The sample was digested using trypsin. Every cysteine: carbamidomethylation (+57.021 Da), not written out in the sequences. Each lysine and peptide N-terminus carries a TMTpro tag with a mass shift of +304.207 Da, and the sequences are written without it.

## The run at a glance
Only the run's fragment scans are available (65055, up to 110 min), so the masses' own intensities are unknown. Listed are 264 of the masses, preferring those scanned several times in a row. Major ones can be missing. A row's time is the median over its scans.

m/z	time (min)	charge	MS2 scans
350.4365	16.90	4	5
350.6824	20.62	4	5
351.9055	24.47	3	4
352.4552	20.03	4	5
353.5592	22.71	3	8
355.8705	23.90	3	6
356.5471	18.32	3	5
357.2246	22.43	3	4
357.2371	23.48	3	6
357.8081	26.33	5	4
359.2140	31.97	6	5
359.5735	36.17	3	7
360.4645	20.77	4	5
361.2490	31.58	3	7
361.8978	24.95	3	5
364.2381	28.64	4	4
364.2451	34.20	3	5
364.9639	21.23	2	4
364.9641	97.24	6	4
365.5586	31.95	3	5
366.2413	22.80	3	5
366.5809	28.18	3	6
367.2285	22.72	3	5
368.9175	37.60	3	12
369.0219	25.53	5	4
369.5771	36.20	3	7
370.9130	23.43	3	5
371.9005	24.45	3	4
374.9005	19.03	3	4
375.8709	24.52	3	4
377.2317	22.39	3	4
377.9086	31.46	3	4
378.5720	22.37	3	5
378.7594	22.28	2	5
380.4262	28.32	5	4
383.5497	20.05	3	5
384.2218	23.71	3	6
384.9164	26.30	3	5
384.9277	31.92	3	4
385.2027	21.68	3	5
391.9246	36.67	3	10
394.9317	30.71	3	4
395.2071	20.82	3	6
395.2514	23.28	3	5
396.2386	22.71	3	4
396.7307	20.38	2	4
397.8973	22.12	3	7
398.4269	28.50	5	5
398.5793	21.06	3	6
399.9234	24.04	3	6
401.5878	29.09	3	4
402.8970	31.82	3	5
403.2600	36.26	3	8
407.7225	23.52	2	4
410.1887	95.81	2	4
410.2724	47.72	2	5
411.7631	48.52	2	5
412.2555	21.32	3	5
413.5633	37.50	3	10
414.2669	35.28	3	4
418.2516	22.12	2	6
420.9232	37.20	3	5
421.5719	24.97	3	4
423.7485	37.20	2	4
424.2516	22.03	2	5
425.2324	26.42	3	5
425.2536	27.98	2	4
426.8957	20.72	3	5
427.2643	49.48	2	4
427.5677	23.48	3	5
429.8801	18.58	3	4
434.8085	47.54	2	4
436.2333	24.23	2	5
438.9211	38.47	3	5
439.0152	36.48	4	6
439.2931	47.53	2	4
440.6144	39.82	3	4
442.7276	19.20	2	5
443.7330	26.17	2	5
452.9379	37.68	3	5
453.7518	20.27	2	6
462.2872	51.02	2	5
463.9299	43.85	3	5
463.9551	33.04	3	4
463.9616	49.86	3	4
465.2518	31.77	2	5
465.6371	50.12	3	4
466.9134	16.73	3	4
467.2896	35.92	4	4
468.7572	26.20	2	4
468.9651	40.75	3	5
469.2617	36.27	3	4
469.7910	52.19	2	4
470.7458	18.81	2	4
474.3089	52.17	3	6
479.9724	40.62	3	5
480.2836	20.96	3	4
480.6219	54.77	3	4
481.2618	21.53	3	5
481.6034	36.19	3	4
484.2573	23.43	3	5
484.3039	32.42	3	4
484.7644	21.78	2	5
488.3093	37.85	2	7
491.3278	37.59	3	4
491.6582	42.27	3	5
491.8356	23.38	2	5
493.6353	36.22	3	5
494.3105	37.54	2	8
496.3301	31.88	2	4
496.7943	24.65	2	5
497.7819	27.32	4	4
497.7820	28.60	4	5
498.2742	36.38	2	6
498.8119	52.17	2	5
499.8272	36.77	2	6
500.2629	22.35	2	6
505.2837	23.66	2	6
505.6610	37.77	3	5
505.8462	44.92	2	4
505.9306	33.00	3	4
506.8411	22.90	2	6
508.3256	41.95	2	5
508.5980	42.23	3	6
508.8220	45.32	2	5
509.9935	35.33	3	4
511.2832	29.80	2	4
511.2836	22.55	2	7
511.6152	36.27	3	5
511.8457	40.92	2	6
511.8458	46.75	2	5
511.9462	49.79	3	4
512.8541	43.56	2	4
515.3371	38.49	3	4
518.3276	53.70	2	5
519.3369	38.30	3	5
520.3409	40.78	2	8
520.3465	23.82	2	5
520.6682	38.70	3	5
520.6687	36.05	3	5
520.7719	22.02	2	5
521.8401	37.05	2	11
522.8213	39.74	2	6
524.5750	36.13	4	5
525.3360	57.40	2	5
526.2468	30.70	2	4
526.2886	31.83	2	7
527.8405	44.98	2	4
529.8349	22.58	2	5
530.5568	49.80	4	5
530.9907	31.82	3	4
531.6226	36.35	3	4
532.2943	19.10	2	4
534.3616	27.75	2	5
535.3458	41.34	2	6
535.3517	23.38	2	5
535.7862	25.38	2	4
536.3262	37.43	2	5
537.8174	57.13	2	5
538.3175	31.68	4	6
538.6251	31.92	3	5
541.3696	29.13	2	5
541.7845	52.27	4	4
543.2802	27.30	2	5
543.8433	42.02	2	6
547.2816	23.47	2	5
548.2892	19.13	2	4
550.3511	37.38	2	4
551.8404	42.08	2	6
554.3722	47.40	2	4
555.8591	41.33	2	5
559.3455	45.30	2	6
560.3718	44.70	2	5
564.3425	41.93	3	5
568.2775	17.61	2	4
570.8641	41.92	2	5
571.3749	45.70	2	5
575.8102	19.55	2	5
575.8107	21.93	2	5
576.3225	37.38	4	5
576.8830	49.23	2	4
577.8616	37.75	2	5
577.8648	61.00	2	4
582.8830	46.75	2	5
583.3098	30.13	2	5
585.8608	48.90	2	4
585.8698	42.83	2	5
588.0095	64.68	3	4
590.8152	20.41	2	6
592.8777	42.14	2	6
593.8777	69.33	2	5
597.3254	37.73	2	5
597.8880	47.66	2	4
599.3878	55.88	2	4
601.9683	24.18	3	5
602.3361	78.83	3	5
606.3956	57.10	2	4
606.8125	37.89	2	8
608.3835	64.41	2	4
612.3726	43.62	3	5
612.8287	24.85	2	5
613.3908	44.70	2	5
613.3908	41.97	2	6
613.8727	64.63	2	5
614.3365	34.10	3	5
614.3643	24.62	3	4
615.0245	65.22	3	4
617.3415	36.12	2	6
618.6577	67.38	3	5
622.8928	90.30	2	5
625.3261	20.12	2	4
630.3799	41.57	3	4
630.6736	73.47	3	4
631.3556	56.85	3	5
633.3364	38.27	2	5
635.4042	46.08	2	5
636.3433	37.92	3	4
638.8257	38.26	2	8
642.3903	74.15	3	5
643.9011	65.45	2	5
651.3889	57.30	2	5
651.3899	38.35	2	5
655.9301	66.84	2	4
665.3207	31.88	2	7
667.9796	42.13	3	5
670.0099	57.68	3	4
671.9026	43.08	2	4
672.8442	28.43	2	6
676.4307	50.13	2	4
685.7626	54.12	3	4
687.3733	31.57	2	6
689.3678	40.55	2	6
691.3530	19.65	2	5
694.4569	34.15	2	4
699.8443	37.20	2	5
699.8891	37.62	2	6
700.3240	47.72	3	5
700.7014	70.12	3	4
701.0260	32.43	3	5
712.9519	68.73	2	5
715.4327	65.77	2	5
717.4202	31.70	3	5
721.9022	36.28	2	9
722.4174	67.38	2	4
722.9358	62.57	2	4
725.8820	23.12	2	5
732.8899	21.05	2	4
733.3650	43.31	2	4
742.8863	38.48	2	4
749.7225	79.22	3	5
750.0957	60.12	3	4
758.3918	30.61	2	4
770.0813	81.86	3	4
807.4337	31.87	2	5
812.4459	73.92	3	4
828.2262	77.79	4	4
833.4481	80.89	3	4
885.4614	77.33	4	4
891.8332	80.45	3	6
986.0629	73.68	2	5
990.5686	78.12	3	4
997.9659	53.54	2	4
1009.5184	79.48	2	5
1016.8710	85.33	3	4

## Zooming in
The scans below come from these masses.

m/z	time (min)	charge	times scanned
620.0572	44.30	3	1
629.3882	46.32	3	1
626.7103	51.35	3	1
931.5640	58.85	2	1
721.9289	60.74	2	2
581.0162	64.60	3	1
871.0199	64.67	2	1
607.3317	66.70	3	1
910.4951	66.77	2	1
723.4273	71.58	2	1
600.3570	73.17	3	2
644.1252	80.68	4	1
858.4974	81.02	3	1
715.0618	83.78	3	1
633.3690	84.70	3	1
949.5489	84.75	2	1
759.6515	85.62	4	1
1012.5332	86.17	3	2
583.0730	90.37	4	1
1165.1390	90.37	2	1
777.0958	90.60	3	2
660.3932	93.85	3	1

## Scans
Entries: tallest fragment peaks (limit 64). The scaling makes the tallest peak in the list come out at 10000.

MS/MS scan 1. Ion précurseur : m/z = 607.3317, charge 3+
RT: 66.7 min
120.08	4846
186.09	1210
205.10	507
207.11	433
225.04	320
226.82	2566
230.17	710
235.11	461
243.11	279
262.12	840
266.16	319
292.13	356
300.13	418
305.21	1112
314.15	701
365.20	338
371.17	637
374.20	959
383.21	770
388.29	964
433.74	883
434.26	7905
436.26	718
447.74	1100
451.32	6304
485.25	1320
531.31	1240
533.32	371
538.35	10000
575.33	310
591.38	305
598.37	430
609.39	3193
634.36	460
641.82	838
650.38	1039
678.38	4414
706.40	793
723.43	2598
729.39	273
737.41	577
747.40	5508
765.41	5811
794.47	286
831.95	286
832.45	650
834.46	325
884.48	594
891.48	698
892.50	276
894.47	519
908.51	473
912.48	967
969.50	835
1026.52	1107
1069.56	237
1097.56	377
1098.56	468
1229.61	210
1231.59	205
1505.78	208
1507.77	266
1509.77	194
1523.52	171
Interpreted peaks:
| m/z | ion |
|---|---|
| 451.32 | y(1)+ |
| 538.35 | y(2)+ |
| 609.39 | y(3)+ |
| 723.43 | y(4)+ |
| 794.47 | y(5)+ |
| 908.51 | y(7)+ |
| 434.26 | b(1)+ |
| 531.31 | b(2)+ |
| 678.38 | b(3)+ |
| 765.41 | b(4)+ |
| 912.48 | b(5)+ |
| 969.50 | b(6)+ |
| 1026.52 | b(7)+ |
| 1097.56 | b(8)+ |
| 591.38 | y(3)-H2O+ |
| 706.40 | y(4)-NH3+ |
| 834.46 | y(6)-NH3+ |
| 891.48 | y(7)-NH3+ |
| 747.40 | b(4)-H2O+ |
| 894.47 | b(5)-H2O+ |
| 650.38 | a(3)+ |
| 737.41 | a(4)+ |
| 884.48 | a(5)+ |
| 1069.56 | a(8)+ |
| 186.09 | internal-AN |
| 205.10 | internal-FG |
| 207.11 | internal-FS-CO |
| 235.11 | internal-FS |
| 243.11 | internal-GAN |
| 262.12 | internal-FGG |
| 292.13 | internal-SFG |
| 300.13 | internal-GGAN |
| 314.15 | internal-GANA |
| 120.08 | Imm-F |
| 305.21 | intact tag |
| 1098.56 | b(8)+ isotope |
Best match: EPFSFGGANASK
Certainty: 0.99
Also possible: -

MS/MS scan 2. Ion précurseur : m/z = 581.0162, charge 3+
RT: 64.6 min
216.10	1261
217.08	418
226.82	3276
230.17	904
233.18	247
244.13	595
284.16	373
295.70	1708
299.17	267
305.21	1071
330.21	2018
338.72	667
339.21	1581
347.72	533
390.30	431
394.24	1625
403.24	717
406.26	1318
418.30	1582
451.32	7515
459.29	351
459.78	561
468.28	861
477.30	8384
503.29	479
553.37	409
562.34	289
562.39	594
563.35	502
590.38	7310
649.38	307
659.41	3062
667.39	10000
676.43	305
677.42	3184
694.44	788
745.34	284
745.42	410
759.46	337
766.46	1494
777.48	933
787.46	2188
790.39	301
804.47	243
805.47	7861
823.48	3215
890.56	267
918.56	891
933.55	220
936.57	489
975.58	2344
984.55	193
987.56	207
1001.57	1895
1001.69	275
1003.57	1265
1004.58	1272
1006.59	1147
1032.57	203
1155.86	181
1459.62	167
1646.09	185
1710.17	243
Interpreted peaks:
| m/z | ion |
|---|---|
| 451.32 | y(1)+ |
| 667.39 | y(3)+ |
| 766.46 | y(4)+ |
| 823.48 | y(5)+ |
| 936.57 | y(6)+ |
| 406.26 | b(1)+ |
| 477.30 | b(2)+ |
| 590.38 | b(3)+ |
| 677.42 | b(4)+ |
| 805.47 | b(5)+ |
| 918.56 | b(6)+ |
| 975.58 | b(7)+ |
| 649.38 | y(3)-H2O+ |
| 403.24 | y(5)-H2O++ |
| 459.78 | y(6)-H2O++ |
| 459.29 | b(2)-H2O+ |
| 659.41 | b(4)-H2O+ |
| 787.46 | b(5)-H2O+ |
| 562.39 | a(3)+ |
| 777.48 | a(5)+ |
| 890.56 | a(6)+ |
| 216.10 | internal-SQ |
| 217.08 | internal-SE |
| 244.13 | internal-GVS |
| 299.17 | internal-QLG |
| 305.21 | intact tag |
Best match: TALSQLGVSEK
Certainty: 0.99
Also possible: -

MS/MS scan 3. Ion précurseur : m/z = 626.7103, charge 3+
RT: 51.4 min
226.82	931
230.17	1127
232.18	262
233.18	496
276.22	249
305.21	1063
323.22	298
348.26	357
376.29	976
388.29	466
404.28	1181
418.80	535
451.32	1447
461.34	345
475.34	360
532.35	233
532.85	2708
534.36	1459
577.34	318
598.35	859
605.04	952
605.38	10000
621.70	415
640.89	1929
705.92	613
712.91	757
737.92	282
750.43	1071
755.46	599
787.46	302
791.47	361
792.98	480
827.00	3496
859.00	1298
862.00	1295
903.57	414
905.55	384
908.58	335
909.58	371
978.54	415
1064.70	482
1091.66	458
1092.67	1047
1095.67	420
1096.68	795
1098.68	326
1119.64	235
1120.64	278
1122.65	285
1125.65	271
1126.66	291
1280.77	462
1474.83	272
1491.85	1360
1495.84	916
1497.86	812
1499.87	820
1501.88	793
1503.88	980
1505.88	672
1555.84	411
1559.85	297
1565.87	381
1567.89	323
Interpreted peaks:
| m/z | ion |
|---|---|
| 451.32 | y(1)+ |
| 598.35 | y(2)+ |
| 1474.83 | y(7)+ |
| 737.92 | y(7)++ |
| 404.28 | b(1)+ |
| 418.80 | b(2)++ |
| 475.34 | b(3)++ |
| 1064.70 | b(4)+ |
| 532.85 | b(4)++ |
| 1280.77 | b(6)+ |
| 640.89 | b(6)++ |
| 534.36 | y(2)-CH4SO+ |
| 750.43 | y(4)-CH4SO+ |
| 978.54 | y(6)-CH4SO+ |
| 705.92 | y(7)-CH4SO++ |
| 376.29 | a(1)+ |
| 605.38 | p-CH4SO+++ |
| 305.21 | intact tag |
Best match: VKLDTDM(+15.99)K
Certainty: 0.99
Also possible: -

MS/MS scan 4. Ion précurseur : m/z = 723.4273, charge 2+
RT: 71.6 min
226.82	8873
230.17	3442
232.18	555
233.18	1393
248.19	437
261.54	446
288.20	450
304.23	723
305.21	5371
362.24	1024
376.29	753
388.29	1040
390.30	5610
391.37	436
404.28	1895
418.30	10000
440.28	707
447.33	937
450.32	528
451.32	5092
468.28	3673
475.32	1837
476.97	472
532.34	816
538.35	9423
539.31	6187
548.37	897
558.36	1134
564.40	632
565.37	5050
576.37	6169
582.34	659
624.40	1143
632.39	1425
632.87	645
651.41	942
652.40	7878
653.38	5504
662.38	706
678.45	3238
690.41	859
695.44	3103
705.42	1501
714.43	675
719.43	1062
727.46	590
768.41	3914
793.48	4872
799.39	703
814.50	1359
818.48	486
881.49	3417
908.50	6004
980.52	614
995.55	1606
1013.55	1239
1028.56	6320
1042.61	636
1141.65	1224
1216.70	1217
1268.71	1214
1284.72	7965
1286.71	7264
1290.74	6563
Interpreted peaks:
| m/z | ion |
|---|---|
| 451.32 | y(1)+ |
| 538.35 | y(2)+ |
| 653.38 | y(3)+ |
| 768.41 | y(4)+ |
| 881.49 | y(5)+ |
| 1028.56 | y(6)+ |
| 418.30 | b(1)+ |
| 565.37 | b(2)+ |
| 678.45 | b(3)+ |
| 793.48 | b(4)+ |
| 908.50 | b(5)+ |
| 995.55 | b(6)+ |
| 390.30 | a(1)+ |
| 714.43 | p-H2O++ |
| 305.21 | intact tag |
Best match: IFLDDSK
Certainty: 0.99
Also possible: -

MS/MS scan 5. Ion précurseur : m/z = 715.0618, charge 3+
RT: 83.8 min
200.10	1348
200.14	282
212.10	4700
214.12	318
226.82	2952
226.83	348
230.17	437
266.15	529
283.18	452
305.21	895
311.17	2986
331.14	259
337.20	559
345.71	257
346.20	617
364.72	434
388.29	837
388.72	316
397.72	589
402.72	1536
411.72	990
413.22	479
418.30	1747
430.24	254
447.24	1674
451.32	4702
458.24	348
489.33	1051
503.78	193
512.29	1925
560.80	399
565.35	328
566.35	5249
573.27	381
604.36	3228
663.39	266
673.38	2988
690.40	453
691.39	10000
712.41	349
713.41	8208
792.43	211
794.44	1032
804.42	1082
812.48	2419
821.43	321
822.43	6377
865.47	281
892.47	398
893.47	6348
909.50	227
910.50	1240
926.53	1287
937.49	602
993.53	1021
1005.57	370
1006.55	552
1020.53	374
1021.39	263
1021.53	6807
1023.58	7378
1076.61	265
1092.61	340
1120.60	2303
Interpreted peaks:
| m/z | ion |
|---|---|
| 451.32 | y(1)+ |
| 566.35 | y(2)+ |
| 713.41 | y(3)+ |
| 812.48 | y(4)+ |
| 926.53 | y(5)+ |
| 1023.58 | y(6)+ |
| 512.29 | y(6)++ |
| 418.30 | b(1)+ |
| 489.33 | b(2)+ |
| 604.36 | b(3)+ |
| 691.39 | b(4)+ |
| 822.43 | b(5)+ |
| 893.47 | b(6)+ |
| 1021.53 | b(7)+ |
| 1120.60 | b(8)+ |
| 909.50 | y(5)-NH3+ |
| 1005.57 | y(6)-H2O+ |
| 1006.55 | y(6)-NH3+ |
| 503.78 | y(6)-NH3++ |
| 673.38 | b(4)-H2O+ |
| 804.42 | b(5)-H2O+ |
| 794.44 | a(5)+ |
| 865.47 | a(6)+ |
| 993.53 | a(7)+ |
| 1092.61 | a(8)+ |
| 200.10 | internal-AQ |
| 212.10 | internal-PN |
| 214.12 | internal-NV |
| 311.17 | internal-VPN |
| 331.14 | internal-MAQ |
| 458.24 | internal-PNVF |
| 573.27 | internal-PNVFD |
| 305.21 | intact tag |
Best match: LADSMAQVPNVFDK
Certainty: 0.99
Also possible: -

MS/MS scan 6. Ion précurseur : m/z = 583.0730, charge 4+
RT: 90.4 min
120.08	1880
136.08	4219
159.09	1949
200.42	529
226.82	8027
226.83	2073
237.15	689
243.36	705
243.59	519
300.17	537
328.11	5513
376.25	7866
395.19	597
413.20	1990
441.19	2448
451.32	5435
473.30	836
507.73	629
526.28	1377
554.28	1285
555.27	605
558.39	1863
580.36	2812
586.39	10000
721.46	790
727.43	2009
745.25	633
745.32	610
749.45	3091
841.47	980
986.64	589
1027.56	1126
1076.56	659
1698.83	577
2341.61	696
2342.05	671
Interpreted peaks:
| m/z | ion |
|---|---|
| 451.32 | y(1)+ |
| 580.36 | y(2)+ |
| 727.43 | y(3)+ |
| 841.47 | y(4)+ |
| 1027.56 | y(5)+ |
| 376.25 | b(1)+ |
| 473.30 | b(2)+ |
| 586.39 | b(3)+ |
| 749.45 | b(4)+ |
| 1076.56 | b(7)+ |
| 558.39 | a(3)+ |
| 721.46 | a(4)+ |
| 300.17 | internal-LW |
| 328.11 | internal-PDD |
| 441.19 | internal-PDDI |
| 554.28 | internal-PDDIL |
| 120.08 | Imm-F |
| 136.08 | Imm-Y |
| 159.09 | Imm-W |
Best match: APLYPDDILWNFEK
Certainty: 0.99
Also possible: -

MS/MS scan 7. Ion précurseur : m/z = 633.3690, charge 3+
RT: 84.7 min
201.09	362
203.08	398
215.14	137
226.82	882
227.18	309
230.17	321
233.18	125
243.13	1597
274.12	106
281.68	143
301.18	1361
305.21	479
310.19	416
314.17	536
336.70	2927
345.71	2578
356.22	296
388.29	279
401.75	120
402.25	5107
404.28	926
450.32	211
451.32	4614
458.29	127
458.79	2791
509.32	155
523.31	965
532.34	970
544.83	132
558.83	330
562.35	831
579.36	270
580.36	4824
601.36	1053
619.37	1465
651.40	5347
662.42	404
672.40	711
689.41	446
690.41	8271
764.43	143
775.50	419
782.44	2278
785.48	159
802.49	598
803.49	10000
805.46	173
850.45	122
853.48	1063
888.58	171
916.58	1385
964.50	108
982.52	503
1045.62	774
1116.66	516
Interpreted peaks:
| m/z | ion |
|---|---|
| 451.32 | y(1)+ |
| 580.36 | y(2)+ |
| 651.40 | y(3)+ |
| 782.44 | y(4)+ |
| 853.48 | y(5)+ |
| 982.52 | y(6)+ |
| 404.28 | b(1)+ |
| 532.34 | b(2)+ |
| 619.37 | b(3)+ |
| 690.41 | b(4)+ |
| 803.49 | b(5)+ |
| 916.58 | b(6)+ |
| 1045.62 | b(7)+ |
| 1116.66 | b(8)+ |
| 562.35 | y(2)-H2O+ |
| 281.68 | y(2)-H2O++ |
| 764.43 | y(4)-H2O+ |
| 964.50 | y(6)-H2O+ |
| 601.36 | b(3)-H2O+ |
| 672.40 | b(4)-H2O+ |
| 785.48 | b(5)-H2O+ |
| 662.42 | a(4)+ |
| 775.50 | a(5)+ |
| 888.58 | a(6)+ |
| 201.09 | internal-EA |
| 203.08 | internal-AM |
| 215.14 | internal-LE-CO |
| 227.18 | internal-LL |
| 243.13 | internal-LE |
| 274.12 | internal-AMA |
| 314.17 | internal-LEA |
| 356.22 | internal-LLE |
| 305.21 | intact tag |
Best match: VQSALLEAMAEK
Certainty: 0.99
Also possible: -

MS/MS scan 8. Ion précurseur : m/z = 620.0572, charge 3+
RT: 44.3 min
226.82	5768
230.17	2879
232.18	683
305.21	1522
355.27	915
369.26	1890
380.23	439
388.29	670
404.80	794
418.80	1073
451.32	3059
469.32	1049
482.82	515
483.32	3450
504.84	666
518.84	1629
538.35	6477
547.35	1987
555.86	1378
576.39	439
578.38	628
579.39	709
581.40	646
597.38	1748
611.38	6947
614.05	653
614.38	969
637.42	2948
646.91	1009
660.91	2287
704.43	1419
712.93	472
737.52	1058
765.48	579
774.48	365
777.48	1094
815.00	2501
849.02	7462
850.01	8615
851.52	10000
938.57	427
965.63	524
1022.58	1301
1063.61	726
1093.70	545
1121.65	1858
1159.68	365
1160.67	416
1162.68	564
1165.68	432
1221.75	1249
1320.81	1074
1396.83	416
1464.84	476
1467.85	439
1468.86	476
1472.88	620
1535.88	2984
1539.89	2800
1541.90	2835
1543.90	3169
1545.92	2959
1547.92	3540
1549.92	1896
Interpreted peaks:
| m/z | ion |
|---|---|
| 451.32 | y(1)+ |
| 538.35 | y(2)+ |
| 637.42 | y(3)+ |
| 765.48 | y(4)+ |
| 1022.58 | y(7)+ |
| 1121.65 | y(8)+ |
| 737.52 | b(1)+ |
| 369.26 | b(1)++ |
| 418.80 | b(2)++ |
| 965.63 | b(3)+ |
| 483.32 | b(3)++ |
| 518.84 | b(4)++ |
| 1093.70 | b(5)+ |
| 547.35 | b(5)++ |
| 1221.75 | b(6)+ |
| 611.38 | b(6)++ |
| 1320.81 | b(7)+ |
| 660.91 | b(7)++ |
| 704.43 | b(8)++ |
| 614.05 | p-H2O+++ |
| 614.38 | p-NH3+++ |
| 305.21 | intact tag |
Best match: KVEAGQVSK
Certainty: 0.99
Also possible: -

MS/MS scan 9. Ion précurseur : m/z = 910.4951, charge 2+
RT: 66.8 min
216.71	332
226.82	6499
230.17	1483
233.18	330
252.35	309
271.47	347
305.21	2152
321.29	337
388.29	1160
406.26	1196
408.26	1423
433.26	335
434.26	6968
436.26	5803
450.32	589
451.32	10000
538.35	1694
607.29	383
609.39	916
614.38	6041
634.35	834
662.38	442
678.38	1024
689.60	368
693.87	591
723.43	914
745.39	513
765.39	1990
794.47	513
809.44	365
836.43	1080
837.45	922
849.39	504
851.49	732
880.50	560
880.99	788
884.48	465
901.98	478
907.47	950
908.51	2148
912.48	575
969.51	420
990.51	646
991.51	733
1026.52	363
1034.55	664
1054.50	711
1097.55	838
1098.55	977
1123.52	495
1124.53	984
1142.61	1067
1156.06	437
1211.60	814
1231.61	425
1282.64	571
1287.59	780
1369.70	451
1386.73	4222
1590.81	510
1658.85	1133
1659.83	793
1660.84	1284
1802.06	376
The same neutral mass as scan 1, in a different charge state and at about the same time. The peaks in common include scan 1's b(7)+, b(8)+, y(1)+, y(2)+, y(3)+, y(4)+, y(5)+ and y(7)+.
Interpreted peaks:
| m/z | ion |
|---|---|
| 451.32 | y(1)+ |
| 538.35 | y(2)+ |
| 609.39 | y(3)+ |
| 723.43 | y(4)+ |
| 794.47 | y(5)+ |
| 851.49 | y(6)+ |
| 908.51 | y(7)+ |
| 1142.61 | y(9)+ |
| 1386.73 | y(11)+ |
| 693.87 | y(11)++ |
| 434.26 | b(1)+ |
| 678.38 | b(3)+ |
| 912.48 | b(5)+ |
| 1026.52 | b(7)+ |
| 1097.55 | b(8)+ |
| 1211.60 | b(9)+ |
| 1282.64 | b(10)+ |
| 1369.70 | y(11)-NH3+ |
| 406.26 | a(1)+ |
| 884.48 | a(5)+ |
| 901.98 | p-NH3++ |
| 305.21 | intact tag |
| 1098.55 | b(8)+ isotope |
Best match: EPFSFGGANASK
Certainty: 0.99
Also possible: -

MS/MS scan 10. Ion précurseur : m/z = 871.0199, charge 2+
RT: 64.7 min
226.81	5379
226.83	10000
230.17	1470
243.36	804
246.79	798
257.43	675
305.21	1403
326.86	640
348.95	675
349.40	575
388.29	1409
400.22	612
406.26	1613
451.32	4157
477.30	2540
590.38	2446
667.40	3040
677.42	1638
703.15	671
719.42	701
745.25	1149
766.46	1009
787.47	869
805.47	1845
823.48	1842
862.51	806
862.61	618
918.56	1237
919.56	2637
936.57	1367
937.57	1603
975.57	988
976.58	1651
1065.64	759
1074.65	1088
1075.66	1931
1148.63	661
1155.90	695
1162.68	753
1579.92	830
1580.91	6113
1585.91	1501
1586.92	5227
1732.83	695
Same neutral mass as scan 2, at another charge and at about the same time. Shared peaks include that scan's b(5)+, b(6)+, b(7)+, y(1)+, y(3)+, y(4)+, y(5)+ and y(6)+.
Interpreted peaks:
| m/z | ion |
|---|---|
| 451.32 | y(1)+ |
| 667.40 | y(3)+ |
| 766.46 | y(4)+ |
| 823.48 | y(5)+ |
| 936.57 | y(6)+ |
| 406.26 | b(1)+ |
| 477.30 | b(2)+ |
| 590.38 | b(3)+ |
| 677.42 | b(4)+ |
| 805.47 | b(5)+ |
| 918.56 | b(6)+ |
| 975.57 | b(7)+ |
| 1074.65 | b(8)+ |
| 787.47 | b(5)-H2O+ |
| 862.51 | p-NH3++ |
| 400.22 | internal-ALSQ |
| 305.21 | intact tag |
| 937.57 | y(6)+ isotope |
Best match: TALSQLGVSEK
Certainty: 0.99
Also possible: -

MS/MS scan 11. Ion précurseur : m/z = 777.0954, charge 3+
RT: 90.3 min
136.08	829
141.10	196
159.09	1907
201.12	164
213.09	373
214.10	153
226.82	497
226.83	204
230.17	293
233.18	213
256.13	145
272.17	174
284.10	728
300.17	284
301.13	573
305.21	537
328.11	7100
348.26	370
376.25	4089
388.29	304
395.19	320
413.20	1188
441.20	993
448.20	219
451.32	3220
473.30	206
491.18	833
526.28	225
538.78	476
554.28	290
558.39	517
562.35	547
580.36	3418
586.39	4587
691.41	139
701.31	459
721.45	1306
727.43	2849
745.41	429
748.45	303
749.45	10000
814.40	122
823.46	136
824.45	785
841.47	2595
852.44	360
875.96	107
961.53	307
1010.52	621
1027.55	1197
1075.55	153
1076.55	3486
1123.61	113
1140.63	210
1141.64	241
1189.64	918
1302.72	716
The same neutral mass as scan 6, in a different charge state and at about the same time. Recurring here: scan 6's b(3)+, b(4)+, b(7)+, y(1)+, y(2)+, y(3)+, y(4)+ and y(5)+.
Interpreted peaks:
| m/z | ion |
|---|---|
| 451.32 | y(1)+ |
| 580.36 | y(2)+ |
| 727.43 | y(3)+ |
| 841.47 | y(4)+ |
| 1027.55 | y(5)+ |
| 1140.63 | y(6)+ |
| 376.25 | b(1)+ |
| 473.30 | b(2)+ |
| 586.39 | b(3)+ |
| 749.45 | b(4)+ |
| 961.53 | b(6)+ |
| 1076.55 | b(7)+ |
| 1189.64 | b(8)+ |
| 1302.72 | b(9)+ |
| 562.35 | y(2)-H2O+ |
| 823.46 | y(4)-H2O+ |
| 824.45 | y(4)-NH3+ |
| 1010.52 | y(5)-NH3+ |
| 1123.61 | y(6)-NH3+ |
| 348.26 | a(1)+ |
| 558.39 | a(3)+ |
| 721.45 | a(4)+ |
| 213.09 | internal-PD |
| 272.17 | internal-LW-CO |
| 300.17 | internal-LW |
| 301.13 | internal-WN |
| 328.11 | internal-PDD |
| 441.20 | internal-PDDI |
| 448.20 | internal-WNF |
| 491.18 | internal-YPDD |
| 554.28 | internal-PDDIL |
| 701.31 | internal-PLYPDD |
| 136.08 | Imm-Y |
| 159.09 | Imm-W |
| 305.21 | intact tag |
| 1141.64 | y(6)+ isotope |
Best match: APLYPDDILWNFEK
Certainty: 0.99
Also possible: -

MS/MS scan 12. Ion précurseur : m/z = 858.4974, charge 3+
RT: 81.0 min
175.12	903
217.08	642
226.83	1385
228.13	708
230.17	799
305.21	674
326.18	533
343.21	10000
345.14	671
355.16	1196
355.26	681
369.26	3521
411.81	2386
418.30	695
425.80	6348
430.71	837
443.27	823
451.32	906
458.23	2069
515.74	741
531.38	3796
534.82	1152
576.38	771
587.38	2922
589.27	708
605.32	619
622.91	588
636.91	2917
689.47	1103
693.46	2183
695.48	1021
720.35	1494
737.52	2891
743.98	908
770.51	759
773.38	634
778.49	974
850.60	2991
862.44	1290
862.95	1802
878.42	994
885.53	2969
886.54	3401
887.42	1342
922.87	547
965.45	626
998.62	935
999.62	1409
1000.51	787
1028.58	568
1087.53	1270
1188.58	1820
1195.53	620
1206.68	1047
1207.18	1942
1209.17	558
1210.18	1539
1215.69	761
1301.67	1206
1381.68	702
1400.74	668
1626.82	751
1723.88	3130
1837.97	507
Interpreted peaks:
| m/z | ion |
|---|---|
| 175.12 | y(1)+ |
| 343.21 | y(3)+ |
| 458.23 | y(4)+ |
| 773.38 | y(7)+ |
| 887.42 | y(8)+ |
| 1000.51 | y(9)+ |
| 1087.53 | y(10)+ |
| 1188.58 | y(11)+ |
| 1301.67 | y(12)+ |
| 1400.74 | y(13)+ |
| 1626.82 | y(15)+ |
| 1723.88 | y(16)+ |
| 862.44 | y(16)++ |
| 737.52 | b(1)+ |
| 369.26 | b(1)++ |
| 850.60 | b(2)+ |
| 425.80 | b(2)++ |
| 587.38 | b(5)++ |
| 636.91 | b(6)++ |
| 693.46 | b(7)++ |
| 743.98 | b(8)++ |
| 326.18 | y(3)-NH3+ |
| 778.49 | b(9)-H2O++ |
| 228.13 | internal-LN |
| 305.21 | intact tag |
| 862.95 | y(16)++ isotope |
Best match: KIPPEVLTSLNSIDDPAR
Certainty: 0.99
Also possible: -

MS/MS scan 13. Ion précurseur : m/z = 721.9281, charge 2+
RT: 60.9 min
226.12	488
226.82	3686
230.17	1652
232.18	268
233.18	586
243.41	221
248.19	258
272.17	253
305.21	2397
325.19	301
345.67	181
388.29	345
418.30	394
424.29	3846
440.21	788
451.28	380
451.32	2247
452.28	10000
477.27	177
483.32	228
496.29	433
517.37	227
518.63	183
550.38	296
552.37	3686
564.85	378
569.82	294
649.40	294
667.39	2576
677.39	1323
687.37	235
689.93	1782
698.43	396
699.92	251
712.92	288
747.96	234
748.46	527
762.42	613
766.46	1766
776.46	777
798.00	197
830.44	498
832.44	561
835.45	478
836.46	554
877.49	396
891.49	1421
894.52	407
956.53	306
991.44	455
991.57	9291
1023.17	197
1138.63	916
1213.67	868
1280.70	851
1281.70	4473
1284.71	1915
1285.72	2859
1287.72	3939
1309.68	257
Interpreted peaks:
| m/z | ion |
|---|---|
| 451.32 | y(1)+ |
| 552.37 | y(2)+ |
| 667.39 | y(3)+ |
| 766.46 | y(4)+ |
| 894.52 | y(5)+ |
| 991.57 | y(6)+ |
| 496.29 | y(6)++ |
| 452.28 | b(1)+ |
| 677.39 | b(3)+ |
| 776.46 | b(4)+ |
| 891.49 | b(5)+ |
| 877.49 | y(5)-NH3+ |
| 424.29 | a(1)+ |
| 649.40 | a(3)+ |
| 748.46 | a(4)+ |
| 712.92 | p-H2O++ |
| 226.12 | internal-PQ |
| 325.19 | internal-PQV |
| 440.21 | internal-PQVD |
| 305.21 | intact tag |
Best match: FPQVDTK
Certainty: 0.99
Also possible: -

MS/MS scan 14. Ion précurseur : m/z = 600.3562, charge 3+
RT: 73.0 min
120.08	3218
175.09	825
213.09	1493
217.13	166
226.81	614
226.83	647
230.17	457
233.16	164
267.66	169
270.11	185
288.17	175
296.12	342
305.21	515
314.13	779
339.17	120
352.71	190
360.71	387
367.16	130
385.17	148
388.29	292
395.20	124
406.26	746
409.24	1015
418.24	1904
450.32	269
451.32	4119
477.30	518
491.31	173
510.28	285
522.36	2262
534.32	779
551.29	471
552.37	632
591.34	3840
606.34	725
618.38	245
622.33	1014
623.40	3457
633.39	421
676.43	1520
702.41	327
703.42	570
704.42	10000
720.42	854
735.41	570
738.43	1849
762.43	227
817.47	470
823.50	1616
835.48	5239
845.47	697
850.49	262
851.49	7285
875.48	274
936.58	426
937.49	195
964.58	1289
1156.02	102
Interpreted peaks:
| m/z | ion |
|---|---|
| 451.32 | y(1)+ |
| 522.36 | y(2)+ |
| 623.40 | y(3)+ |
| 738.43 | y(4)+ |
| 835.48 | y(5)+ |
| 418.24 | y(5)++ |
| 406.26 | b(1)+ |
| 477.30 | b(2)+ |
| 534.32 | b(3)+ |
| 591.34 | b(4)+ |
| 704.42 | b(5)+ |
| 851.49 | b(6)+ |
| 964.58 | b(7)+ |
| 720.42 | y(4)-H2O+ |
| 360.71 | y(4)-H2O++ |
| 817.47 | y(5)-H2O+ |
| 409.24 | y(5)-H2O++ |
| 676.43 | a(5)+ |
| 823.50 | a(6)+ |
| 936.58 | a(7)+ |
| 213.09 | internal-PD |
| 296.12 | internal-PDT-H2O |
| 314.13 | internal-PDT |
| 385.17 | internal-PDTA |
| 120.08 | Imm-F |
| 305.21 | intact tag |
Best match: TAGGLFIPDTAK
Certainty: 0.99
Also possible: -

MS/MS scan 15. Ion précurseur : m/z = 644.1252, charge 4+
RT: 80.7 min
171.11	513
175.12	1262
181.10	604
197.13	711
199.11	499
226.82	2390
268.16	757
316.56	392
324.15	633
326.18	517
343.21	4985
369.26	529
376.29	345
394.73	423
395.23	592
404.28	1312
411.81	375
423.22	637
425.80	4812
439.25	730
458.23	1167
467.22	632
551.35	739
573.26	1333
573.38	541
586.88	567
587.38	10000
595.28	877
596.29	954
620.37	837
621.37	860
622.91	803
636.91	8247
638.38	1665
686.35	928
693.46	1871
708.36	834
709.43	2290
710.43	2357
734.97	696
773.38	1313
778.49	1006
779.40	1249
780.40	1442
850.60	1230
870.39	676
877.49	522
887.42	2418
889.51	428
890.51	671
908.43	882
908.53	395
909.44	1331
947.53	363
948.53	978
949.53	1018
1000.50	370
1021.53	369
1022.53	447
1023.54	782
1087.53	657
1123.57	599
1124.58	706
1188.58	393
The same neutral mass as scan 12, at another charge and at about the same time. The peaks in common include scan 12's y(1)+, y(3)+, y(4)+, y(7)+, y(8)+, y(9)+, y(10)+ and y(11)+.
Interpreted peaks:
| m/z | ion |
|---|---|
| 175.12 | y(1)+ |
| 343.21 | y(3)+ |
| 458.23 | y(4)+ |
| 573.26 | y(5)+ |
| 686.35 | y(6)+ |
| 773.38 | y(7)+ |
| 887.42 | y(8)+ |
| 1000.50 | y(9)+ |
| 1087.53 | y(10)+ |
| 1188.58 | y(11)+ |
| 369.26 | b(1)++ |
| 850.60 | b(2)+ |
| 425.80 | b(2)++ |
| 587.38 | b(5)++ |
| 636.91 | b(6)++ |
| 693.46 | b(7)++ |
| 326.18 | y(3)-NH3+ |
| 870.39 | y(8)-NH3+ |
| 734.97 | b(8)-H2O++ |
| 778.49 | b(9)-H2O++ |
| 324.15 | internal-PPE |
| 423.22 | internal-PPEV |
Best match: KIPPEVLTSLNSIDDPAR
Certainty: 0.99
Also possible: -
Likely also present: VFSAPTLEAIQYER (3+), giving y(3)+ 467.22, b(2)+ 551.35, y(4)+ 595.28, b(3)+ 638.38, y(5)+ 708.36, y(6)+ 779.40, y(8)+ 1021.53

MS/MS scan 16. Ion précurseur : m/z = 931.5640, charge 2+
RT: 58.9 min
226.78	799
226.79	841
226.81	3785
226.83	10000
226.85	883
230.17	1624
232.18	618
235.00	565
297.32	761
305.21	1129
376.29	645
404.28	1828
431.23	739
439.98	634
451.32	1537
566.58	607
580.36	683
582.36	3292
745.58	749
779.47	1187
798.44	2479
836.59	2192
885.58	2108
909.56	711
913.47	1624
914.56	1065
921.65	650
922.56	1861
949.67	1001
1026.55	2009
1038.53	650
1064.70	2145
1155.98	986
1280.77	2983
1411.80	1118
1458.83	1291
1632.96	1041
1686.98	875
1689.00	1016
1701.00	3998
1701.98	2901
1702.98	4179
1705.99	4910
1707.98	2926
Compared with scan 3, this peptide measures about 16.00 Da lighter. Shared peaks include scan 3's b(1)+, b(4)+, b(6)+ and y(1)+. Moved by the same mass: that scan's y(2)+ to 582.36.
Interpreted peaks:
| m/z | ion |
|---|---|
| 451.32 | y(1)+ |
| 582.36 | y(2)+ |
| 798.44 | y(4)+ |
| 913.47 | y(5)+ |
| 1026.55 | y(6)+ |
| 404.28 | b(1)+ |
| 836.59 | b(2)+ |
| 949.67 | b(3)+ |
| 1064.70 | b(4)+ |
| 1280.77 | b(6)+ |
| 1411.80 | b(7)+ |
| 376.29 | a(1)+ |
| 922.56 | p-H2O++ |
| 305.21 | intact tag |
Best match: VKLDTDMK
Certainty: 0.99
Also possible: -

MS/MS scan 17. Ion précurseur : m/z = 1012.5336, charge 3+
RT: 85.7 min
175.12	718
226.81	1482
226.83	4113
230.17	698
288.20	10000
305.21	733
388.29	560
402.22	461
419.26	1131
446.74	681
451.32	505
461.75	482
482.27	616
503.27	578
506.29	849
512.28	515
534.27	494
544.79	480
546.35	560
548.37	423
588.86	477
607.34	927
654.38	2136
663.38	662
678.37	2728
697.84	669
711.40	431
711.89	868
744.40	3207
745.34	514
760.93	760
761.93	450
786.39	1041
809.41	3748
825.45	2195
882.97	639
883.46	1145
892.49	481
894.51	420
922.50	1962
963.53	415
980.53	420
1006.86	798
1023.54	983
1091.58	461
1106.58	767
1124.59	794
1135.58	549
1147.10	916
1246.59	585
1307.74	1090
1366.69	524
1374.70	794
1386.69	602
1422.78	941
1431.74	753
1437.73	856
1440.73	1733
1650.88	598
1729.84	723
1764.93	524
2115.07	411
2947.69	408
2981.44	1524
Interpreted peaks:
| m/z | ion |
|---|---|
| 175.12 | y(1)+ |
| 288.20 | y(2)+ |
| 534.27 | y(4)+ |
| 744.40 | y(6)+ |
| 588.86 | y(7)++ |
| 1307.74 | y(8)+ |
| 654.38 | y(8)++ |
| 1422.78 | y(9)+ |
| 711.89 | y(9)++ |
| 1650.88 | y(11)+ |
| 1764.93 | y(12)+ |
| 882.97 | y(12)++ |
| 419.26 | b(1)+ |
| 506.29 | b(2)+ |
| 607.34 | b(3)+ |
| 678.37 | b(4)+ |
| 809.41 | b(5)+ |
| 922.50 | b(6)+ |
| 1023.54 | b(7)+ |
| 1124.59 | b(8)+ |
| 1374.70 | b(19)++ |
| 1106.58 | b(8)-H2O+ |
| 894.51 | a(6)+ |
| 1006.86 | p-NH3+++ |
| 305.21 | intact tag |
| 883.46 | y(12)++ isotope |
Best match: NSTAMLTTFNEVN(+0.98)MKPIMDLR
Certainty: 0.70
Also possible: NSTAMLTTFN(+0.98)EVNMKPIMDLR, probability 0.30
Positional isomers that this scan does not fully resolve.

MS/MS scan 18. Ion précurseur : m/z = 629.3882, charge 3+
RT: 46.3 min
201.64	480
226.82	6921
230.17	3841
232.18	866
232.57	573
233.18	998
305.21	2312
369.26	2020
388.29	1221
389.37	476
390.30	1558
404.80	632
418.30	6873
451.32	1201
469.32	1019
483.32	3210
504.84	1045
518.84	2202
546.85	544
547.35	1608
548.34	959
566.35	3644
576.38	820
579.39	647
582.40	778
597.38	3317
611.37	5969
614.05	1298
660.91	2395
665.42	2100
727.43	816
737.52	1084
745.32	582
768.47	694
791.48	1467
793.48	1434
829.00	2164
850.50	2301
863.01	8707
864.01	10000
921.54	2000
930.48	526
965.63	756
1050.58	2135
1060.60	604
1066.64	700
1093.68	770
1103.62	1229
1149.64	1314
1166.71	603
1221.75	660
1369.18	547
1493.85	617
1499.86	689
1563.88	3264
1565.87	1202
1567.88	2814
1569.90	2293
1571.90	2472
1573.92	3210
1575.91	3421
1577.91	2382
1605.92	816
Compared with scan 8, the neutral mass is about 27.99 Da heavier. The peaks in common include scan 8's b(3)++, b(4)++, b(5)+, b(5)++, b(6)+, b(6)++, b(7)++ and y(1)+. Moved by the same mass: that scan's y(2)+ to 566.35, y(3)+ to 665.42, y(4)+ to 793.48, y(7)+ to 1050.58, y(8)+ to 1149.64.
Interpreted peaks:
| m/z | ion |
|---|---|
| 451.32 | y(1)+ |
| 566.35 | y(2)+ |
| 665.42 | y(3)+ |
| 793.48 | y(4)+ |
| 850.50 | y(5)+ |
| 921.54 | y(6)+ |
| 1050.58 | y(7)+ |
| 1149.64 | y(8)+ |
| 737.52 | b(1)+ |
| 369.26 | b(1)++ |
| 965.63 | b(3)+ |
| 483.32 | b(3)++ |
| 518.84 | b(4)++ |
| 1093.68 | b(5)+ |
| 547.35 | b(5)++ |
| 1221.75 | b(6)+ |
| 611.37 | b(6)++ |
| 660.91 | b(7)++ |
| 548.34 | y(2)-H2O+ |
| 305.21 | intact tag |
Best match: KVEAGQVS(+27.99)K
Certainty: 0.90
Also possible: -

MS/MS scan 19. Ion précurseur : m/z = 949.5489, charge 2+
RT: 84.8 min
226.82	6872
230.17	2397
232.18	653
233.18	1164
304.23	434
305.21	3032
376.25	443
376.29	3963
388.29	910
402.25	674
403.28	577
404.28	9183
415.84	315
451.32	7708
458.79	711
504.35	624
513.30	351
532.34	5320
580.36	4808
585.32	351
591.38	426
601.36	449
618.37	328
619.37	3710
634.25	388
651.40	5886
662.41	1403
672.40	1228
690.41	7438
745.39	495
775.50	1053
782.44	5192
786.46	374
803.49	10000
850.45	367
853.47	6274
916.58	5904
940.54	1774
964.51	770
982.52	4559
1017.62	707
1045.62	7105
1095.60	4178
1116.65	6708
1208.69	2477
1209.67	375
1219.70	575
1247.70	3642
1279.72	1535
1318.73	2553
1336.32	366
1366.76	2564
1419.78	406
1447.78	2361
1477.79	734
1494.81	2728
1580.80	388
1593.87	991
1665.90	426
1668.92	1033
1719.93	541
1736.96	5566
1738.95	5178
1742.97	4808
The same neutral mass as scan 7, at another charge and at about the same time. The peaks in common include that scan's b(7)+, b(8)+, y(1)+, y(2)+, y(3)+, y(4)+, y(5)+ and y(6)+.
Interpreted peaks:
| m/z | ion |
|---|---|
| 451.32 | y(1)+ |
| 580.36 | y(2)+ |
| 651.40 | y(3)+ |
| 782.44 | y(4)+ |
| 853.47 | y(5)+ |
| 982.52 | y(6)+ |
| 1095.60 | y(7)+ |
| 1208.69 | y(8)+ |
| 1279.72 | y(9)+ |
| 1366.76 | y(10)+ |
| 1494.81 | y(11)+ |
| 404.28 | b(1)+ |
| 532.34 | b(2)+ |
| 619.37 | b(3)+ |
| 690.41 | b(4)+ |
| 803.49 | b(5)+ |
| 916.58 | b(6)+ |
| 1045.62 | b(7)+ |
| 1116.65 | b(8)+ |
| 1247.70 | b(9)+ |
| 1318.73 | b(10)+ |
| 1447.78 | b(11)+ |
| 964.51 | y(6)-H2O+ |
| 1477.79 | y(11)-NH3+ |
| 601.36 | b(3)-H2O+ |
| 672.40 | b(4)-H2O+ |
| 786.46 | b(5)-NH3+ |
| 376.29 | a(1)+ |
| 504.35 | a(2)+ |
| 591.38 | a(3)+ |
| 662.41 | a(4)+ |
| 775.50 | a(5)+ |
| 1017.62 | a(7)+ |
| 1219.70 | a(9)+ |
| 1419.78 | a(11)+ |
| 940.54 | p-H2O++ |
| 305.21 | intact tag |
Best match: VQSALLEAMAEK
Certainty: 0.99
Also possible: -

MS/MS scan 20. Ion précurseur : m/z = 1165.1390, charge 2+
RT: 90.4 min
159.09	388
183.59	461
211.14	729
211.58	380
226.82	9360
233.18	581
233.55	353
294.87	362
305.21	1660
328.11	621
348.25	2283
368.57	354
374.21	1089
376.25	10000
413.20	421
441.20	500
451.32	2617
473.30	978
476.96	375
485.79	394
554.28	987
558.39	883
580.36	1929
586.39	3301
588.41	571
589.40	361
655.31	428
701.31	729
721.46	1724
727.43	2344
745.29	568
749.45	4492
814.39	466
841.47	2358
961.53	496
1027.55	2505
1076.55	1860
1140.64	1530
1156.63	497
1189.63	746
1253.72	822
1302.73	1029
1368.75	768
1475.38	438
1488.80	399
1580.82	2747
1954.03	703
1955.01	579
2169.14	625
The same neutral mass as scan 6, in a different charge state and at about the same time. Recurring here: that scan's b(3)+, b(4)+, b(7)+, y(1)+, y(2)+, y(3)+, y(4)+ and y(5)+.
Interpreted peaks:
| m/z | ion |
|---|---|
| 451.32 | y(1)+ |
| 580.36 | y(2)+ |
| 727.43 | y(3)+ |
| 841.47 | y(4)+ |
| 1027.55 | y(5)+ |
| 1140.64 | y(6)+ |
| 1253.72 | y(7)+ |
| 1368.75 | y(8)+ |
| 1580.82 | y(10)+ |
| 1954.03 | y(13)+ |
| 376.25 | b(1)+ |
| 473.30 | b(2)+ |
| 586.39 | b(3)+ |
| 749.45 | b(4)+ |
| 961.53 | b(6)+ |
| 1076.55 | b(7)+ |
| 1189.63 | b(8)+ |
| 1302.73 | b(9)+ |
| 1488.80 | b(10)+ |
| 348.25 | a(1)+ |
| 558.39 | a(3)+ |
| 721.46 | a(4)+ |
| 1156.63 | p-NH3++ |
| 211.14 | internal-PL |
| 328.11 | internal-PDD |
| 374.21 | internal-PLY |
| 441.20 | internal-PDDI |
| 554.28 | internal-PDDIL |
| 701.31 | internal-PLYPDD |
| 159.09 | Imm-W |
| 305.21 | intact tag |
Best match: APLYPDDILWNFEK
Certainty: 0.99
Also possible: -

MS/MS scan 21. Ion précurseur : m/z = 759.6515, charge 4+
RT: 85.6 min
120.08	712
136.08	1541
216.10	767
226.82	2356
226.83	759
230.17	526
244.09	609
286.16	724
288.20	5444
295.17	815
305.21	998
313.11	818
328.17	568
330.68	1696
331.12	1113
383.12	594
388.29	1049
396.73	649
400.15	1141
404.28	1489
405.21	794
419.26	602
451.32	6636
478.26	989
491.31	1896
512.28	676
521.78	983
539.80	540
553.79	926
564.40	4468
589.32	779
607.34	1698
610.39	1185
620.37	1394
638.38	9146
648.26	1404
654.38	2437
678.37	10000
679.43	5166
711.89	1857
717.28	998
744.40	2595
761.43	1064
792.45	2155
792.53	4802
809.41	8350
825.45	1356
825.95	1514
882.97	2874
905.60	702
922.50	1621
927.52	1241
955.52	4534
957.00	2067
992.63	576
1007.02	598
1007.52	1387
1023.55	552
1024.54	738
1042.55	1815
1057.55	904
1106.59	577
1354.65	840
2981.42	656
Interpreted peaks:
| m/z | ion |
|---|---|
| 288.20 | y(2)+ |
| 744.40 | y(6)+ |
| 654.38 | y(8)++ |
| 711.89 | y(9)++ |
| 761.43 | y(10)++ |
| 825.95 | y(11)++ |
| 882.97 | y(12)++ |
| 1007.02 | y(14)++ |
| 1057.55 | y(15)++ |
| 419.26 | b(1)+ |
| 607.34 | b(3)+ |
| 678.37 | b(4)+ |
| 809.41 | b(5)+ |
| 922.50 | b(6)+ |
| 1023.55 | b(7)+ |
| 1106.59 | b(8)-H2O+ |
| 120.08 | Imm-F |
| 305.21 | intact tag |
| 1007.52 | y(14)++ isotope |
Best match: NSTAMLTTFNEVN(+0.98)MKPIMDLR
Certainty: 0.95
Also possible: -

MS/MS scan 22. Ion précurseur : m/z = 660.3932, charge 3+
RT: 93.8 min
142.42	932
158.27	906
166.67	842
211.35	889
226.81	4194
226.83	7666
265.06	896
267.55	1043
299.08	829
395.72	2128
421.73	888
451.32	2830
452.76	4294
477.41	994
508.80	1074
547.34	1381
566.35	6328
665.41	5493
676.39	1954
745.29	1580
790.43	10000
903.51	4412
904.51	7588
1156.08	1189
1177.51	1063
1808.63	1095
Interpreted peaks:
| m/z | ion |
|---|---|
| 451.32 | y(1)+ |
| 566.35 | y(2)+ |
| 665.41 | y(3)+ |
| 547.34 | b(2)+ |
| 676.39 | b(3)+ |
| 790.43 | b(4)+ |
| 903.51 | b(5)+ |
Best match: EIENIIANLVDK
Certainty: 0.99
Also possible: -

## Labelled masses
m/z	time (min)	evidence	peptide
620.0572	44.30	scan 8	KVEAGQVSK
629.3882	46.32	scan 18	KVEAGQVS(+27.99)K
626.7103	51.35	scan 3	VKLDTDM(+15.99)K
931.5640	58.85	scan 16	VKLDTDMK
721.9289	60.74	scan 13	FPQVDTK
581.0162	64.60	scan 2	TALSQLGVSEK
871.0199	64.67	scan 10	TALSQLGVSEK
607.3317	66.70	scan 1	EPFSFGGANASK
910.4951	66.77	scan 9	EPFSFGGANASK
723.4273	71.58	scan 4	IFLDDSK
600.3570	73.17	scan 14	TAGGLFIPDTAK
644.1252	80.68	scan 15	KIPPEVLTSLNSIDDPAR
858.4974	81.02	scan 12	KIPPEVLTSLNSIDDPAR
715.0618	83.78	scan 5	LADSMAQVPNVFDK
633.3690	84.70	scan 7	VQSALLEAMAEK
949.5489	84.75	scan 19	VQSALLEAMAEK
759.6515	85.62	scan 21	NSTAMLTTFNEVN(+0.98)MKPIMDLR
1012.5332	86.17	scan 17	NSTAMLTTFNEVN(+0.98)MKPIMDLR (site uncertain)
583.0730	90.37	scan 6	APLYPDDILWNFEK
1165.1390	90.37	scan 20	APLYPDDILWNFEK
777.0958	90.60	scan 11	APLYPDDILWNFEK
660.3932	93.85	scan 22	EIENIIANLVDK